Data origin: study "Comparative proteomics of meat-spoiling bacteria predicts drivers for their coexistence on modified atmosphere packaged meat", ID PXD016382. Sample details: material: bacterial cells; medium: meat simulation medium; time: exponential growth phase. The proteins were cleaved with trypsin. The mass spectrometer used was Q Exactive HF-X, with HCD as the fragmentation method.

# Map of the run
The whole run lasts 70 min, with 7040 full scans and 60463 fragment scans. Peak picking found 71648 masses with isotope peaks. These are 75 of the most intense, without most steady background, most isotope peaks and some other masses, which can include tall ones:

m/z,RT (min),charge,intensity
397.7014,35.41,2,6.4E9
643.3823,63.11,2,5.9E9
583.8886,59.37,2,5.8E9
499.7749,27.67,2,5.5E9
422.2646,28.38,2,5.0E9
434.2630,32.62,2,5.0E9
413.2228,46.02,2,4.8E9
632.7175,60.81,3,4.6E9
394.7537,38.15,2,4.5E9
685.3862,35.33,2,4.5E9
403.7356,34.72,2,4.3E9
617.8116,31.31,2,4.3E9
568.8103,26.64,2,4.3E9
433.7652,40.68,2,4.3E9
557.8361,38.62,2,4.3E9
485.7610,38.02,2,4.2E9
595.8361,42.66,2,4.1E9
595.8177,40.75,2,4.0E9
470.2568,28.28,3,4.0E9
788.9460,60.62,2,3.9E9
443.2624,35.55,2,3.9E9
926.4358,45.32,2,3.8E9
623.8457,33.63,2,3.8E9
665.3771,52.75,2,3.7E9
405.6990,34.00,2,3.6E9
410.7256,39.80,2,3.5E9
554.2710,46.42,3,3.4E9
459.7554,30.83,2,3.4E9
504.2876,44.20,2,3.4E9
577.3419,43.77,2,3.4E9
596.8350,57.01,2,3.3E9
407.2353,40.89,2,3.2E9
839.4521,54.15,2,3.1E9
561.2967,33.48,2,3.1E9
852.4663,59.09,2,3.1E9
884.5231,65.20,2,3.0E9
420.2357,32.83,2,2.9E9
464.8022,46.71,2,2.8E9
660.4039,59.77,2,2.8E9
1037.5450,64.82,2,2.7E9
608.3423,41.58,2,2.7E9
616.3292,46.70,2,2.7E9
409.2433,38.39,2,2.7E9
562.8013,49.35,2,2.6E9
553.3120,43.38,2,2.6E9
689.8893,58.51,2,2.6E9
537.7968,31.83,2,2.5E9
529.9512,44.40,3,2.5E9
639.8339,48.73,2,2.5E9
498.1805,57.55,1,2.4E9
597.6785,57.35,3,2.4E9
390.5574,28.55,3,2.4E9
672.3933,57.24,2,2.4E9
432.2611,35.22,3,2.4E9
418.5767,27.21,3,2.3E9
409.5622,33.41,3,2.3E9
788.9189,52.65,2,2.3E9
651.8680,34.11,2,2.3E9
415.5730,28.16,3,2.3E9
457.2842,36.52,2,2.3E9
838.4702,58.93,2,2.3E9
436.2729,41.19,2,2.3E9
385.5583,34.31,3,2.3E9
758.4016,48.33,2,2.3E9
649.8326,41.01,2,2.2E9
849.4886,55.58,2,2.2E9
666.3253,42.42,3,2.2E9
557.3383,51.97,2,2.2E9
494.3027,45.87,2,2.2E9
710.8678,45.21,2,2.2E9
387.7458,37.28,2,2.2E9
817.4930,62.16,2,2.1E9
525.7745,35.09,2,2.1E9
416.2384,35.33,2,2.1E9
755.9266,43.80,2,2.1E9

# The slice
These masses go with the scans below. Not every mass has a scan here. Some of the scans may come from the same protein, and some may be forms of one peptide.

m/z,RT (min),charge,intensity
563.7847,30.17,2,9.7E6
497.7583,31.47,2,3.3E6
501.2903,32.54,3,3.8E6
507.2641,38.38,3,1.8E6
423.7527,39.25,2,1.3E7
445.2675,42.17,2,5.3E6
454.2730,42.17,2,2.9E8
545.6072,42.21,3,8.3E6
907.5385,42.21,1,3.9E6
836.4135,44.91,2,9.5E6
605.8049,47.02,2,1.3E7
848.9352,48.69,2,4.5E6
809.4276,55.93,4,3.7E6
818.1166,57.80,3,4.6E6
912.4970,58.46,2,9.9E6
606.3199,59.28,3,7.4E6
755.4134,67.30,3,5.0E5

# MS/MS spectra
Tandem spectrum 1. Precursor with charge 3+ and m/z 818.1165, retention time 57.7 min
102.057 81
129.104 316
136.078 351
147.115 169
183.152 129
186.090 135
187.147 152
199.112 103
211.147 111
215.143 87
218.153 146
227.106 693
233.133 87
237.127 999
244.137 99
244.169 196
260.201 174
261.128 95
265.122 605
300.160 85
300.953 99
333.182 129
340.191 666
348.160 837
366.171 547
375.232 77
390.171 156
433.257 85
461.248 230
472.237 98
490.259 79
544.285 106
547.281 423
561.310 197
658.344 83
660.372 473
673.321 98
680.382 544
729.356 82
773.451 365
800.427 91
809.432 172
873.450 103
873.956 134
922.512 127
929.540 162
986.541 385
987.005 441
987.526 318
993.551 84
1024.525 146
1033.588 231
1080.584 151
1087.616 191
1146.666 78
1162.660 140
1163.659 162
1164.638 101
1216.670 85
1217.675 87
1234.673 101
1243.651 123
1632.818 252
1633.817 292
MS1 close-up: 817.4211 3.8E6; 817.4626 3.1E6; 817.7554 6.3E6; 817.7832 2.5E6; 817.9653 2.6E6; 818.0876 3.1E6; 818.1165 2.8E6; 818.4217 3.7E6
Leading candidate: KDFGIVYNSPLETGGVLIGDDIK isolated at M+2 - 99%
Source protein: Polyisoprenoid-binding protein (BTBSAS_160019, A0A1D2LJM3)
Annotated peaks: 102.057 = immonium E; 129.104 = y(1)-H2O; 136.078 = immonium Y; 147.115 = y(1); 227.106 = b(2)-NH3; 260.201 = y(2); 340.191 = int PLE; 375.232 = y(3); 490.259 = y(4); 544.285 = b(5)-NH3; 547.281 = y(5); 561.310 = b(5); 773.451 = y(7); 929.540 = y(9); 1024.525 = b(9); 1087.616 = y(11); 1216.670 = y(12); 1217.675 = y(12) isotope; 1234.673 = b(11)

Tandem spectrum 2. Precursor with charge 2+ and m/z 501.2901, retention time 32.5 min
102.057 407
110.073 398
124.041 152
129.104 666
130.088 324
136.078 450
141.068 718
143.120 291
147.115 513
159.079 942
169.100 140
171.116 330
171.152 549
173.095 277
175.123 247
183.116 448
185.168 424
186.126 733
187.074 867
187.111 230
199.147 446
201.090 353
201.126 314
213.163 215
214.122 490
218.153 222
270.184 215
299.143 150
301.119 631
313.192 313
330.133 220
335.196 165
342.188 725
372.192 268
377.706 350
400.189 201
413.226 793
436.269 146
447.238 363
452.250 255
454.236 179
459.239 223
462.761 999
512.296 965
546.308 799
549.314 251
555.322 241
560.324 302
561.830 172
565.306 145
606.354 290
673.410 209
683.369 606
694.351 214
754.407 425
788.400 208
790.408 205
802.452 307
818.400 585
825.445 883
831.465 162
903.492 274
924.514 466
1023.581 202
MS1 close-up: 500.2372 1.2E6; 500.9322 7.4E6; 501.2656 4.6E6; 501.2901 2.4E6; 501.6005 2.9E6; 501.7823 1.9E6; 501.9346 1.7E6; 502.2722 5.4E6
Leading candidate: unknown

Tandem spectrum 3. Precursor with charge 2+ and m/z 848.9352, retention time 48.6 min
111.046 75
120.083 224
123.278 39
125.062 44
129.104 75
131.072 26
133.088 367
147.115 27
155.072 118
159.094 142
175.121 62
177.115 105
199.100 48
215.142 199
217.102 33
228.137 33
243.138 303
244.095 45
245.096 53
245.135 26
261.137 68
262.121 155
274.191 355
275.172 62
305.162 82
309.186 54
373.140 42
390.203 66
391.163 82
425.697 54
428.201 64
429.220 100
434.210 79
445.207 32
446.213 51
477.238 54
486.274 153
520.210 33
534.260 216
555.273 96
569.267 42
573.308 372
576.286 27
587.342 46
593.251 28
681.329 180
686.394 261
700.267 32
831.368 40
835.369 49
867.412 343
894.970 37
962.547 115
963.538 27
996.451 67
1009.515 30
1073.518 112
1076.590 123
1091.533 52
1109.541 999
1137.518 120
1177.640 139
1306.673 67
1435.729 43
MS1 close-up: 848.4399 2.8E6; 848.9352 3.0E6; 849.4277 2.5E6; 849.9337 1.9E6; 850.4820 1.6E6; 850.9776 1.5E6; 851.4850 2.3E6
Leading candidate: FNEETNLYISPDVR - 90%
Source protein: RNA polymerase sigma-54 factor (rpoN, A0A1D2LU76)
Annotated peaks: 120.083 = immonium F; 175.121 = y(1); 245.096 = b(2)-NH3; 262.121 = b(2); 274.191 = y(2); 373.140 = int NEE; 391.163 = b(3); 486.274 = y(4); 520.210 = b(4); 573.308 = y(5); 686.394 = y(6); 831.368 = b(7)-NH3; 962.547 = y(8); 1076.590 = y(9); 1177.640 = y(10); 1306.673 = y(11); 1435.729 = y(12)

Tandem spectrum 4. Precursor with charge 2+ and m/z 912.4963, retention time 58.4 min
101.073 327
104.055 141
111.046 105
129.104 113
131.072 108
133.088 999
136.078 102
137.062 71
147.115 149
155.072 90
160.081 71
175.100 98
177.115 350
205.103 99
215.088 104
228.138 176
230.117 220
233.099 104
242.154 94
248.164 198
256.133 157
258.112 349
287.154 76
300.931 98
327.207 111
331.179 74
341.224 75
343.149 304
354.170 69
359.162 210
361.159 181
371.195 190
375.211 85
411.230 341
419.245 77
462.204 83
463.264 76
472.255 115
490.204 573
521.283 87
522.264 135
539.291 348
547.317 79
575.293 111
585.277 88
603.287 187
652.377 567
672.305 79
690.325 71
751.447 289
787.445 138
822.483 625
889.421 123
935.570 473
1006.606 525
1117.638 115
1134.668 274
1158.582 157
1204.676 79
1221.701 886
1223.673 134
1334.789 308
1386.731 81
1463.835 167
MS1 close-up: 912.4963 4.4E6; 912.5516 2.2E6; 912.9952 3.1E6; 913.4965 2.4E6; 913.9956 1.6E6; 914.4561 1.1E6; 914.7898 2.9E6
Leading candidate: MTQELSQAIAVLQYTK - 99%
Source protein: RNA polymerase sigma-54 factor (rpoN, A0A1D2LU76)
Annotated peaks: 101.073 = immonium Q; 104.055 = immonium M; 129.104 = y(1)-H2O; 136.078 = immonium Y; 147.115 = y(1); 205.103 = a(2); 215.088 = b(2)-H2O; 230.117 = int TQ; 233.099 = b(2); 242.154 = int LQ; 248.164 = y(2); 258.112 = int QE; 341.224 = int VLQ; 343.149 = b(3)-H2O; 359.162 = int TQE; 361.159 = b(3); 371.195 = int QEL; 411.230 = y(3); 490.204 = b(4); 521.283 = y(4)-H2O; 522.264 = y(4)-NH3; 539.291 = y(4); 575.293 = a(5); 585.277 = b(5)-H2O; 603.287 = b(5); 652.377 = y(5); 672.305 = b(6)-H2O; 690.325 = b(6); 751.447 = y(6); 787.445 = y(14)-H2O++; 822.483 = y(7); 889.421 = b(8); 935.570 = y(8); 1006.606 = y(9); 1117.638 = y(10)-NH3; 1134.668 = y(10); 1204.676 = y(11)-NH3; 1221.701 = y(11); 1334.789 = y(12); 1463.835 = y(13)

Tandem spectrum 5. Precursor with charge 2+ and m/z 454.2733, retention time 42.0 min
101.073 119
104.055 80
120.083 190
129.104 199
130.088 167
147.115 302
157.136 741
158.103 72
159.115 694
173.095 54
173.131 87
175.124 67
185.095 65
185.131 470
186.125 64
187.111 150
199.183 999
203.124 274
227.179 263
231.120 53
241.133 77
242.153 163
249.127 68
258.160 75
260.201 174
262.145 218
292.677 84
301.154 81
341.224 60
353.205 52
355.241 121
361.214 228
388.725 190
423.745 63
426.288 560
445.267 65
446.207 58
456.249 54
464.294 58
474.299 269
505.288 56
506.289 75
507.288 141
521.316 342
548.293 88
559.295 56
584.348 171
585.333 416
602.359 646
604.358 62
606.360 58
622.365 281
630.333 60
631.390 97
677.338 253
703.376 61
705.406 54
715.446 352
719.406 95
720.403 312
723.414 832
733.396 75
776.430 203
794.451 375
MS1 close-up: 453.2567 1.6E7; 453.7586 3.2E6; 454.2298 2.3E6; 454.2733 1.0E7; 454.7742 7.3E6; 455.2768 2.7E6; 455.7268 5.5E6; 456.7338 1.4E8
Leading candidate: LATTGGFLK - 99%
Source protein: Signal transduction receptor, cyclic di-AMP binding (darA, A0A1D2KF89)
Annotated peaks: 120.083 = immonium F; 129.104 = y(1)-H2O; 130.088 = y(1)-NH3; 147.115 = y(1); 157.136 = a(2); 185.131 = b(2); 260.201 = y(2); 353.205 = y(7)-H2O++; 388.725 = y(8)-H2O++; 445.267 = prec-H2O++; 464.294 = y(4); 521.316 = y(5); 604.358 = y(6)-H2O; 622.365 = y(6); 630.333 = b(7)-H2O; 705.406 = y(7)-H2O; 723.414 = y(7); 794.451 = y(8)

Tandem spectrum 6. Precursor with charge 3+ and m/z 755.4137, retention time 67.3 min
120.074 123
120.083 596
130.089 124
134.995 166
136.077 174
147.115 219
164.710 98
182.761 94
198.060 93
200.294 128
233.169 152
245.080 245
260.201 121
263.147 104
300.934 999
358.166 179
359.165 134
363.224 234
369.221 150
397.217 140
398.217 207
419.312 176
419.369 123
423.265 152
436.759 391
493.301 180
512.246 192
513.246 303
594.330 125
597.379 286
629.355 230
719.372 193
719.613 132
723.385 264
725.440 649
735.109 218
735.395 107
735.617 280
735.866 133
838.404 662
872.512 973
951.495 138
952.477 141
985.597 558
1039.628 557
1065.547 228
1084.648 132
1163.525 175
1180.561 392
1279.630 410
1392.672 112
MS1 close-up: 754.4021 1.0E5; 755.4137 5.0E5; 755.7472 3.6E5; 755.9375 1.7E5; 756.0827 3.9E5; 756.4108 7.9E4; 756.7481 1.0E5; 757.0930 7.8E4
Leading candidate: LRDIVQFLVDNLDENGYLK - 99%
Source protein: RNA polymerase sigma-54 factor (rpoN, A0A1D2LU76)
Annotated peaks: 120.083 = immonium F; 130.089 = y(1)-NH3; 136.077 = immonium Y; 147.115 = y(1); 245.080 = int DE; 260.201 = y(2); 358.166 = int LDE; 363.224 = b(6)++; 423.265 = y(3); 436.759 = b(7)++; 493.301 = b(8)++; 594.330 = y(5); 597.379 = b(5); 725.440 = b(6); 838.404 = y(7); 872.512 = b(7); 951.495 = y(8); 985.597 = b(8); 1163.525 = y(10)-NH3; 1180.561 = y(10); 1279.630 = y(11)

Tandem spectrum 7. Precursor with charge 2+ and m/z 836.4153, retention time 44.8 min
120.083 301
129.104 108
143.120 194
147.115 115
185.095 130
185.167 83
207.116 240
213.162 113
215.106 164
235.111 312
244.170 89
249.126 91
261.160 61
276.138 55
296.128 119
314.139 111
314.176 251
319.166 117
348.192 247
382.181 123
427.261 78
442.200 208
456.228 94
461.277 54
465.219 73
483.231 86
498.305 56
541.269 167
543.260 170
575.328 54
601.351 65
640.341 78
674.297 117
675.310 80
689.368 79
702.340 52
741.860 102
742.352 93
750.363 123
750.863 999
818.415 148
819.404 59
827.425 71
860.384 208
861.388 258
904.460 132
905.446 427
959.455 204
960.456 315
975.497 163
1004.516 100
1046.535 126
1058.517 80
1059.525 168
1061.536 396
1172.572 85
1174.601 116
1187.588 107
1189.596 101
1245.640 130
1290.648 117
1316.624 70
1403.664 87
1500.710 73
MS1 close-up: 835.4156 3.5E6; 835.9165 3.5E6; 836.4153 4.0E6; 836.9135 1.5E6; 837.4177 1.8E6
Leading candidate: SFFTQGVSENNISNK - 99%
Source protein: RNA polymerase sigma-54 factor (rpoN, A0A1D2LU76)
Annotated peaks: 120.083 = immonium F; 129.104 = y(1)-H2O; 147.115 = y(1); 207.116 = a(2); 235.111 = b(2); 261.160 = y(2); 348.192 = y(3); 382.181 = b(3); 461.277 = y(4); 465.219 = b(4)-H2O; 483.231 = b(4); 575.328 = y(5); 689.368 = y(6); 750.363 = b(7)-NH3; 818.415 = y(7); 905.446 = y(8); 1004.516 = y(9); 1061.536 = y(10); 1172.572 = y(11)-NH3; 1189.596 = y(11); 1290.648 = y(12)
Another precursor seems to contribute: DVVIAQAASTDAQINR, 2+, precursor 836.45. Ions: 215.106 = b(2); 314.176 = b(3); 427.261 = b(4); 601.351 = y(5); 904.460 = y(8); 975.497 = y(9); 1046.535 = y(10); 1174.601 = y(11); 1245.640 = y(12)

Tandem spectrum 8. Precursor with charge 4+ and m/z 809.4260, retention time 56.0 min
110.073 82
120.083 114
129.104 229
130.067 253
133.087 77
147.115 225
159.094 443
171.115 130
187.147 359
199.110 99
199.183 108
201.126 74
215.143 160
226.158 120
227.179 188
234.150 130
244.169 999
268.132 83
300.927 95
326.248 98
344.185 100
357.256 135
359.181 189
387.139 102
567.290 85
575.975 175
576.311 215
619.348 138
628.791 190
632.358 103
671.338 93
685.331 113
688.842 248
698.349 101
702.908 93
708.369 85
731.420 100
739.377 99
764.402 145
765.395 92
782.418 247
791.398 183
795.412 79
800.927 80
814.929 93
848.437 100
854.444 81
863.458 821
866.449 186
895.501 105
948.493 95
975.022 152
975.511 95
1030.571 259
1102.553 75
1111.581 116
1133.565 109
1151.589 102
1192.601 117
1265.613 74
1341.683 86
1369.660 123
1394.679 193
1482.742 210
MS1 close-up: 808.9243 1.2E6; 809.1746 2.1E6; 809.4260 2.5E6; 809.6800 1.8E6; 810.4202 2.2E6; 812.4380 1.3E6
Leading candidate: TIENLHSAPTSWGIPTSVGDDHTFQAIIPK isolated at M+2 - 99%
Source protein: Putative LPXTG-motif cell wall anchor domain-containing protein (BTBSAS_50089, A0A2X0SCA9)
Annotated peaks: 110.073 = immonium H; 120.083 = immonium F; 129.104 = y(1)-H2O; 147.115 = y(1); 159.094 = immonium W; 171.115 = int GI; 187.147 = a(2); 199.110 = int PT; 199.183 = int II-CO; 215.143 = b(2); 226.158 = y(2)-H2O; 227.179 = int II; 244.169 = y(2); 344.185 = b(3); 357.256 = y(3); 567.290 = b(11)-H2O++; 575.975 = y(16)+++; 576.311 = y(10)-H2O++; 688.842 = b(13)-H2O++; 708.369 = b(6); 764.402 = y(14)++; 795.412 = b(7); 814.929 = y(15)++; 848.437 = b(8)-H2O; 854.444 = y(16)-H2O++; 863.458 = y(16)++; 866.449 = b(8); 948.493 = y(18)++; 975.022 = b(19)++; 1133.565 = b(11)-H2O; 1151.589 = b(11); 1341.683 = y(12); 1394.679 = b(13)

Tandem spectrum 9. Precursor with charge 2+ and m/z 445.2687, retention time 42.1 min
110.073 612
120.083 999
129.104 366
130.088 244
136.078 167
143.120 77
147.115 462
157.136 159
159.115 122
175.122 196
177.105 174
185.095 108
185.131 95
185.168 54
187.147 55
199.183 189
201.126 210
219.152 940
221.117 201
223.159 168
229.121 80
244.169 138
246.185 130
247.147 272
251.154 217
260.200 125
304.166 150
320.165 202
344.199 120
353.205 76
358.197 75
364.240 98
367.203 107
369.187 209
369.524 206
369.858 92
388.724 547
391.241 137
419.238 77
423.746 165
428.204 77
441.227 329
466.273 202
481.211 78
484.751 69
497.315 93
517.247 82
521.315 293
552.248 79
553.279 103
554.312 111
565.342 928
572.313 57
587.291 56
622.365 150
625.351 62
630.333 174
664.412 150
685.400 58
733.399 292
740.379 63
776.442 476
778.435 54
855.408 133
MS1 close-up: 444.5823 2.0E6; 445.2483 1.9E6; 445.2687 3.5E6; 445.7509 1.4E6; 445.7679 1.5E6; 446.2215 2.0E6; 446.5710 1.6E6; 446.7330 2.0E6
Compared with scan 5, this peptide measures about 18.01 Da lighter. The peaks in common include that scan's b(2), y(1), y(2), y(5) and y(6). Shifted by that mass: scan 5's y(8) to 776.442.
Leading candidate: LAT(-18.01)TGGFLK - 90%
Source protein: Signal transduction receptor, cyclic di-AMP binding (darA, A0A1D2KF89)
Annotated peaks: 120.083 = immonium F; 129.104 = y(1)-H2O; 130.088 = y(1)-NH3; 147.115 = y(1); 157.136 = a(2); 185.131 = b(2); 260.200 = y(2); 344.199 = y(7)-H2O++; 353.205 = y(7)++; 388.724 = y(8)++; 521.315 = y(5); 622.365 = y(6); 630.333 = b(7); 776.442 = y(8)

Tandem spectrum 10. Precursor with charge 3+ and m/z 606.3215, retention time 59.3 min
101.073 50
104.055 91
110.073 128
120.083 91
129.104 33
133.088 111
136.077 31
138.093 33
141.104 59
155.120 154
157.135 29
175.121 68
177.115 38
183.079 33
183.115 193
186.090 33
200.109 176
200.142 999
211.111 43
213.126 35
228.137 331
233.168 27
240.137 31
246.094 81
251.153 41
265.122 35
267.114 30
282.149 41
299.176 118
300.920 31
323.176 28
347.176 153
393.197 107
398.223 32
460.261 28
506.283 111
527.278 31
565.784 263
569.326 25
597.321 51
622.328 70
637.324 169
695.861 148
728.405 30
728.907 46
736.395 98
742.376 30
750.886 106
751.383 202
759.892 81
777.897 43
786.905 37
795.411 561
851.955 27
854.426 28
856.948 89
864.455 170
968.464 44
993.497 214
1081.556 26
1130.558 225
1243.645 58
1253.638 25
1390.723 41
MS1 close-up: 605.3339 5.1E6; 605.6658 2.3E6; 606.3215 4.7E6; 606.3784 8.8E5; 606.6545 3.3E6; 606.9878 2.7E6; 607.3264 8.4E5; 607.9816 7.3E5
Leading candidate: NLAQFLHEQVMLSMR - 99%
Source protein: RNA polymerase sigma-54 factor (rpoN, A0A1D2LU76)
Annotated peaks: 101.073 = immonium Q; 104.055 = immonium M; 110.073 = immonium H; 120.083 = immonium F; 175.121 = y(1); 200.142 = a(2); 211.111 = b(2)-NH3; 228.137 = b(2); 251.153 = int LH; 267.114 = int HE; 282.149 = b(3)-NH3; 299.176 = b(3); 347.176 = int AQF; 393.197 = y(3); 398.223 = int FLH; 460.261 = int LAQF; 506.283 = y(4); 565.784 = y(9)++; 622.328 = y(10)++; 637.324 = y(5); 695.861 = y(11)++; 736.395 = y(6); 750.886 = y(12)-H2O++; 751.383 = y(12)-NH3++; 759.892 = y(12)++; 786.905 = y(13)-NH3++; 795.411 = y(13)++; 851.955 = y(14)++; 864.455 = y(7); 993.497 = y(8); 1081.556 = b(9); 1130.558 = y(9); 1243.645 = y(10); 1390.723 = y(11)

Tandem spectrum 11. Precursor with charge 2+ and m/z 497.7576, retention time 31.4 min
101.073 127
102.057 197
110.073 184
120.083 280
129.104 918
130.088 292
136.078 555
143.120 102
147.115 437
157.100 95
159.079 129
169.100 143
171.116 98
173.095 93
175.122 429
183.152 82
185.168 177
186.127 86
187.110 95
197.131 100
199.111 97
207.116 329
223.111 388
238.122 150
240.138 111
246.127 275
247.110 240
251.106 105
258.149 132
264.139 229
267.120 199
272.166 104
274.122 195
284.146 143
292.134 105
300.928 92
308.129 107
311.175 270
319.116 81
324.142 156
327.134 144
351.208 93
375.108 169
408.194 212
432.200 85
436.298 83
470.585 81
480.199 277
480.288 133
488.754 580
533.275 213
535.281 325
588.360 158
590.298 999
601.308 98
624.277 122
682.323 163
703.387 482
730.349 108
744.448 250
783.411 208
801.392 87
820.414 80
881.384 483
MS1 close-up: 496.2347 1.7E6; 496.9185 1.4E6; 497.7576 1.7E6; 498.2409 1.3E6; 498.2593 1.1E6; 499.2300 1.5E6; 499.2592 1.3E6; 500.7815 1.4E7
Leading candidate: QYLGGSVDR - 98%
Source protein: Putative LPXTG-motif cell wall anchor domain-containing protein (BTBSAS_50089, A0A2X0SCA9)
Annotated peaks: 101.073 = a(1); 136.078 = immonium Y; 175.122 = y(1); 264.139 = a(2); 274.122 = b(2)-H2O; 292.134 = b(2); 488.754 = prec-H2O++; 533.275 = y(5); 590.298 = y(6); 703.387 = y(7)

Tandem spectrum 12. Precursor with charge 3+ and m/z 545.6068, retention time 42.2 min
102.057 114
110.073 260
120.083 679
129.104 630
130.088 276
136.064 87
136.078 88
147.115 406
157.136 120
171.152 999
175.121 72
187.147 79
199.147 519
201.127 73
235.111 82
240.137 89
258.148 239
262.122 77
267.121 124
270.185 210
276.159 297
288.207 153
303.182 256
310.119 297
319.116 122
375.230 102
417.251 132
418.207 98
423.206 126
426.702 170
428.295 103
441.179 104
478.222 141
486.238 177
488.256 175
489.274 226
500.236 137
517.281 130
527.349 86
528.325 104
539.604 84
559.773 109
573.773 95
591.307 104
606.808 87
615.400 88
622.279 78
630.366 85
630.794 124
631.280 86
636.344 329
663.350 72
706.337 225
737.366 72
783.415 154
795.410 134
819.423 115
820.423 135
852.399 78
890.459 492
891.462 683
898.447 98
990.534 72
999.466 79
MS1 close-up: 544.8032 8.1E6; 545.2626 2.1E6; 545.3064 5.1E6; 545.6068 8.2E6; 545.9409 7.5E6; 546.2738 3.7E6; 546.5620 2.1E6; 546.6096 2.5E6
Leading candidate: DGHIKGEDFFNVEK - 99%
Source protein: Polyisoprenoid-binding protein (BTBSAS_160019, A0A1D2LJM3)
Annotated peaks: 102.057 = immonium E; 110.073 = immonium H; 120.083 = immonium F; 129.104 = y(1)-H2O; 130.088 = y(1)-NH3; 147.115 = y(1); 258.148 = y(2)-H2O; 276.159 = y(2); 310.119 = b(3); 375.230 = y(3); 423.206 = b(4); 426.702 = b(8)++; 488.256 = y(12)+++; 489.274 = y(4); 500.236 = b(9)++; 539.604 = prec-H2O+++; 573.773 = b(10)++; 606.808 = y(10)++; 622.279 = b(11)-NH3++; 630.794 = b(11)++; 636.344 = y(5); 663.350 = y(11)++; 737.366 = b(7); 783.415 = y(6); 852.399 = b(8); 898.447 = y(7); 999.466 = b(9)
Another precursor seems to contribute: VVAIDISDEK, 2+, precursor 544.80. Ions: 199.147 = b(2); 270.185 = b(3); 478.222 = y(4); 591.307 = y(5); 706.337 = y(6); 819.423 = y(7); 890.459 = y(8)

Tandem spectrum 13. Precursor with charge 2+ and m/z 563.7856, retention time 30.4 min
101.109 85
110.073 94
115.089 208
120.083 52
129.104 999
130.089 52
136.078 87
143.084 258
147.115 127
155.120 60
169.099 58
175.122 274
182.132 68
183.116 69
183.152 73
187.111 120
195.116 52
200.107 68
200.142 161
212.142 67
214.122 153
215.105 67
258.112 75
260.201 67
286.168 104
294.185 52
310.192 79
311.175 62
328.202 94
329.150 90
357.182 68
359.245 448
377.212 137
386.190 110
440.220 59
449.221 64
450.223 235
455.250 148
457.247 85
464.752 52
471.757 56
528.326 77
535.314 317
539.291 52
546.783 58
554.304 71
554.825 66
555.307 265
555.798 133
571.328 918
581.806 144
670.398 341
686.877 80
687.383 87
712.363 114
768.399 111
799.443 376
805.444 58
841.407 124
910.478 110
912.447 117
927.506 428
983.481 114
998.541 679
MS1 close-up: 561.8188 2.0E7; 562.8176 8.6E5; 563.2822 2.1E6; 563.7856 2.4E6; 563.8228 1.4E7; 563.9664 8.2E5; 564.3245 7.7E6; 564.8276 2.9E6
Leading candidate: AAAAETTSEFK isolated at M+1 - 90%
Source protein: Putative LPXTG-motif cell wall anchor domain-containing protein (BTBSAS_50089, A0A2X0SCA9)
Annotated peaks: 101.109 = immonium K; 115.089 = a(2); 120.083 = immonium F; 129.104 = y(1)-H2O; 130.089 = y(1)-NH3; 143.084 = b(2); 147.115 = y(1); 214.122 = b(3); 294.185 = y(2); 712.363 = y(6); 841.407 = y(7); 912.447 = y(8); 983.481 = y(9)

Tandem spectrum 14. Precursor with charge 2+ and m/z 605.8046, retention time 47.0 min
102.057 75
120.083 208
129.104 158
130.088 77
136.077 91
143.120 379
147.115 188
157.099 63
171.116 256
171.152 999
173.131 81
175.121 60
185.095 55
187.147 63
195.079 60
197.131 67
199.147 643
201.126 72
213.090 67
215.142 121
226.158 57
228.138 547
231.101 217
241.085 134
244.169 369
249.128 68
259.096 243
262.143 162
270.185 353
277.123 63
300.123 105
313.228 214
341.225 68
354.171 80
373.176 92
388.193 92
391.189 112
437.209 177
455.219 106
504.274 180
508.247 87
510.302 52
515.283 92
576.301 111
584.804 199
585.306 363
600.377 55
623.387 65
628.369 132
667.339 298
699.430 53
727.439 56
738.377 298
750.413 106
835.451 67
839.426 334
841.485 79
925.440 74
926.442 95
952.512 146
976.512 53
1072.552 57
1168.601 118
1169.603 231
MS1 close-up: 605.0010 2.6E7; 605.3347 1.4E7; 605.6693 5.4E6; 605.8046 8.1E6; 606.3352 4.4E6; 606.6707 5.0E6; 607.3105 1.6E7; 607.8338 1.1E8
Leading candidate: EELTAYLEDK - 99%
Source protein: RNA polymerase sigma-54 factor (rpoN, A0A1D2LU76)
Annotated peaks: 102.057 = a(1); 129.104 = y(1)-H2O; 130.088 = y(1)-NH3; 136.077 = immonium Y; 147.115 = y(1); 231.101 = a(2); 241.085 = b(2)-H2O; 259.096 = b(2); 262.143 = y(2); 354.171 = b(3)-H2O; 373.176 = y(3)-H2O; 391.189 = y(3); 455.219 = b(4)-H2O; 504.274 = y(4); 667.339 = y(5); 738.377 = y(6); 839.426 = y(7); 952.512 = y(8)

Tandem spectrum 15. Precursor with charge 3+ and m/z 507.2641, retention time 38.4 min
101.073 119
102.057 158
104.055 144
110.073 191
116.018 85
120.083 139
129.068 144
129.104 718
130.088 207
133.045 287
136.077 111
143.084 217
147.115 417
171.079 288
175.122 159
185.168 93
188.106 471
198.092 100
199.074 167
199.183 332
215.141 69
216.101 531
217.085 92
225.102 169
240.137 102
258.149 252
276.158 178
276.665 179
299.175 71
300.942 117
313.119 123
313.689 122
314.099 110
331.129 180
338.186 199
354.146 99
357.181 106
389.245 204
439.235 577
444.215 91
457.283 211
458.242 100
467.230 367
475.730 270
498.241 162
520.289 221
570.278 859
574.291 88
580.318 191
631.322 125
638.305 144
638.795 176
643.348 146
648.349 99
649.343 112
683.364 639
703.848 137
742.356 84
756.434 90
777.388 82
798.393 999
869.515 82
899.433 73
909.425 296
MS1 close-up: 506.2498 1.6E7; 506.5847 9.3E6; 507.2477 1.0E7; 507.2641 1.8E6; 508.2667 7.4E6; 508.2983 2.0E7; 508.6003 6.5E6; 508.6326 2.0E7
Leading candidate: IIQNHFEEFSQK - 90%
Source protein: RNA polymerase sigma-54 factor (rpoN, A0A1D2LU76)
Annotated peaks: 110.073 = immonium H; 120.083 = immonium F; 130.088 = y(1)-NH3; 147.115 = y(1); 199.183 = a(2); 258.149 = y(2)-NH3; 638.305 = y(5); 638.795 = y(10)-NH3++; 703.848 = y(11)++

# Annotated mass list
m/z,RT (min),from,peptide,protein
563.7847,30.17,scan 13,AAAAETTSEFK isolated at M+1,Putative LPXTG-motif cell wall anchor domain-containing protein (A0A2X0SCA9)
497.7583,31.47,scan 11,QYLGGSVDR,Putative LPXTG-motif cell wall anchor domain-containing protein (A0A2X0SCA9)
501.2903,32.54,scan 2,unassigned,-
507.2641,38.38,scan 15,IIQNHFEEFSQK,rpoN
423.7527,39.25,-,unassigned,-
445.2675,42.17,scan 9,LAT(-18.01)TGGFLK,darA
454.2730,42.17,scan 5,LATTGGFLK,darA
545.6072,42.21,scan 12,DGHIKGEDFFNVEK,Polyisoprenoid-binding protein (A0A1D2LJM3)
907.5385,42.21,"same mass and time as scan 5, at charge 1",LATTGGFLK,darA
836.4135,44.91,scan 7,SFFTQGVSENNISNK,rpoN
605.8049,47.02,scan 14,EELTAYLEDK,rpoN
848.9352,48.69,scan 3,FNEETNLYISPDVR,rpoN
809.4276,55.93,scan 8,TIENLHSAPTSWGIPTSVGDDHTFQAIIPK isolated at M+2,Putative LPXTG-motif cell wall anchor domain-containing protein (A0A2X0SCA9)
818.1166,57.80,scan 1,KDFGIVYNSPLETGGVLIGDDIK isolated at M+2,Polyisoprenoid-binding protein (A0A1D2LJM3)
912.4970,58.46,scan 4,MTQELSQAIAVLQYTK,rpoN
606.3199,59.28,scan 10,NLAQFLHEQVMLSMR,rpoN
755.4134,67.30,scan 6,LRDIVQFLVDNLDENGYLK,rpoN

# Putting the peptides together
- Scans 1 and 12: 2 peptides of Polyisoprenoid-binding protein (BTBSAS_160019, A0A1D2LJM3). These scans cover residues 67-80 and 145-167 of its 178 residues.
- Scans 3, 4, 6, 7, 10, 14 and 15: 7 peptides of RNA polymerase sigma-54 factor (rpoN, A0A1D2LU76). These scans cover residues 17-42, 91-105, 109-127, 185-196, 230-243 and 367-381 of its 439 residues.
- Scans 8, 11 and 13: 3 peptides of Putative LPXTG-motif cell wall anchor domain-containing protein (BTBSAS_50089, A0A2X0SCA9). These scans cover residues 117-125, 865-875 and 1066-1095 of its 1123 residues.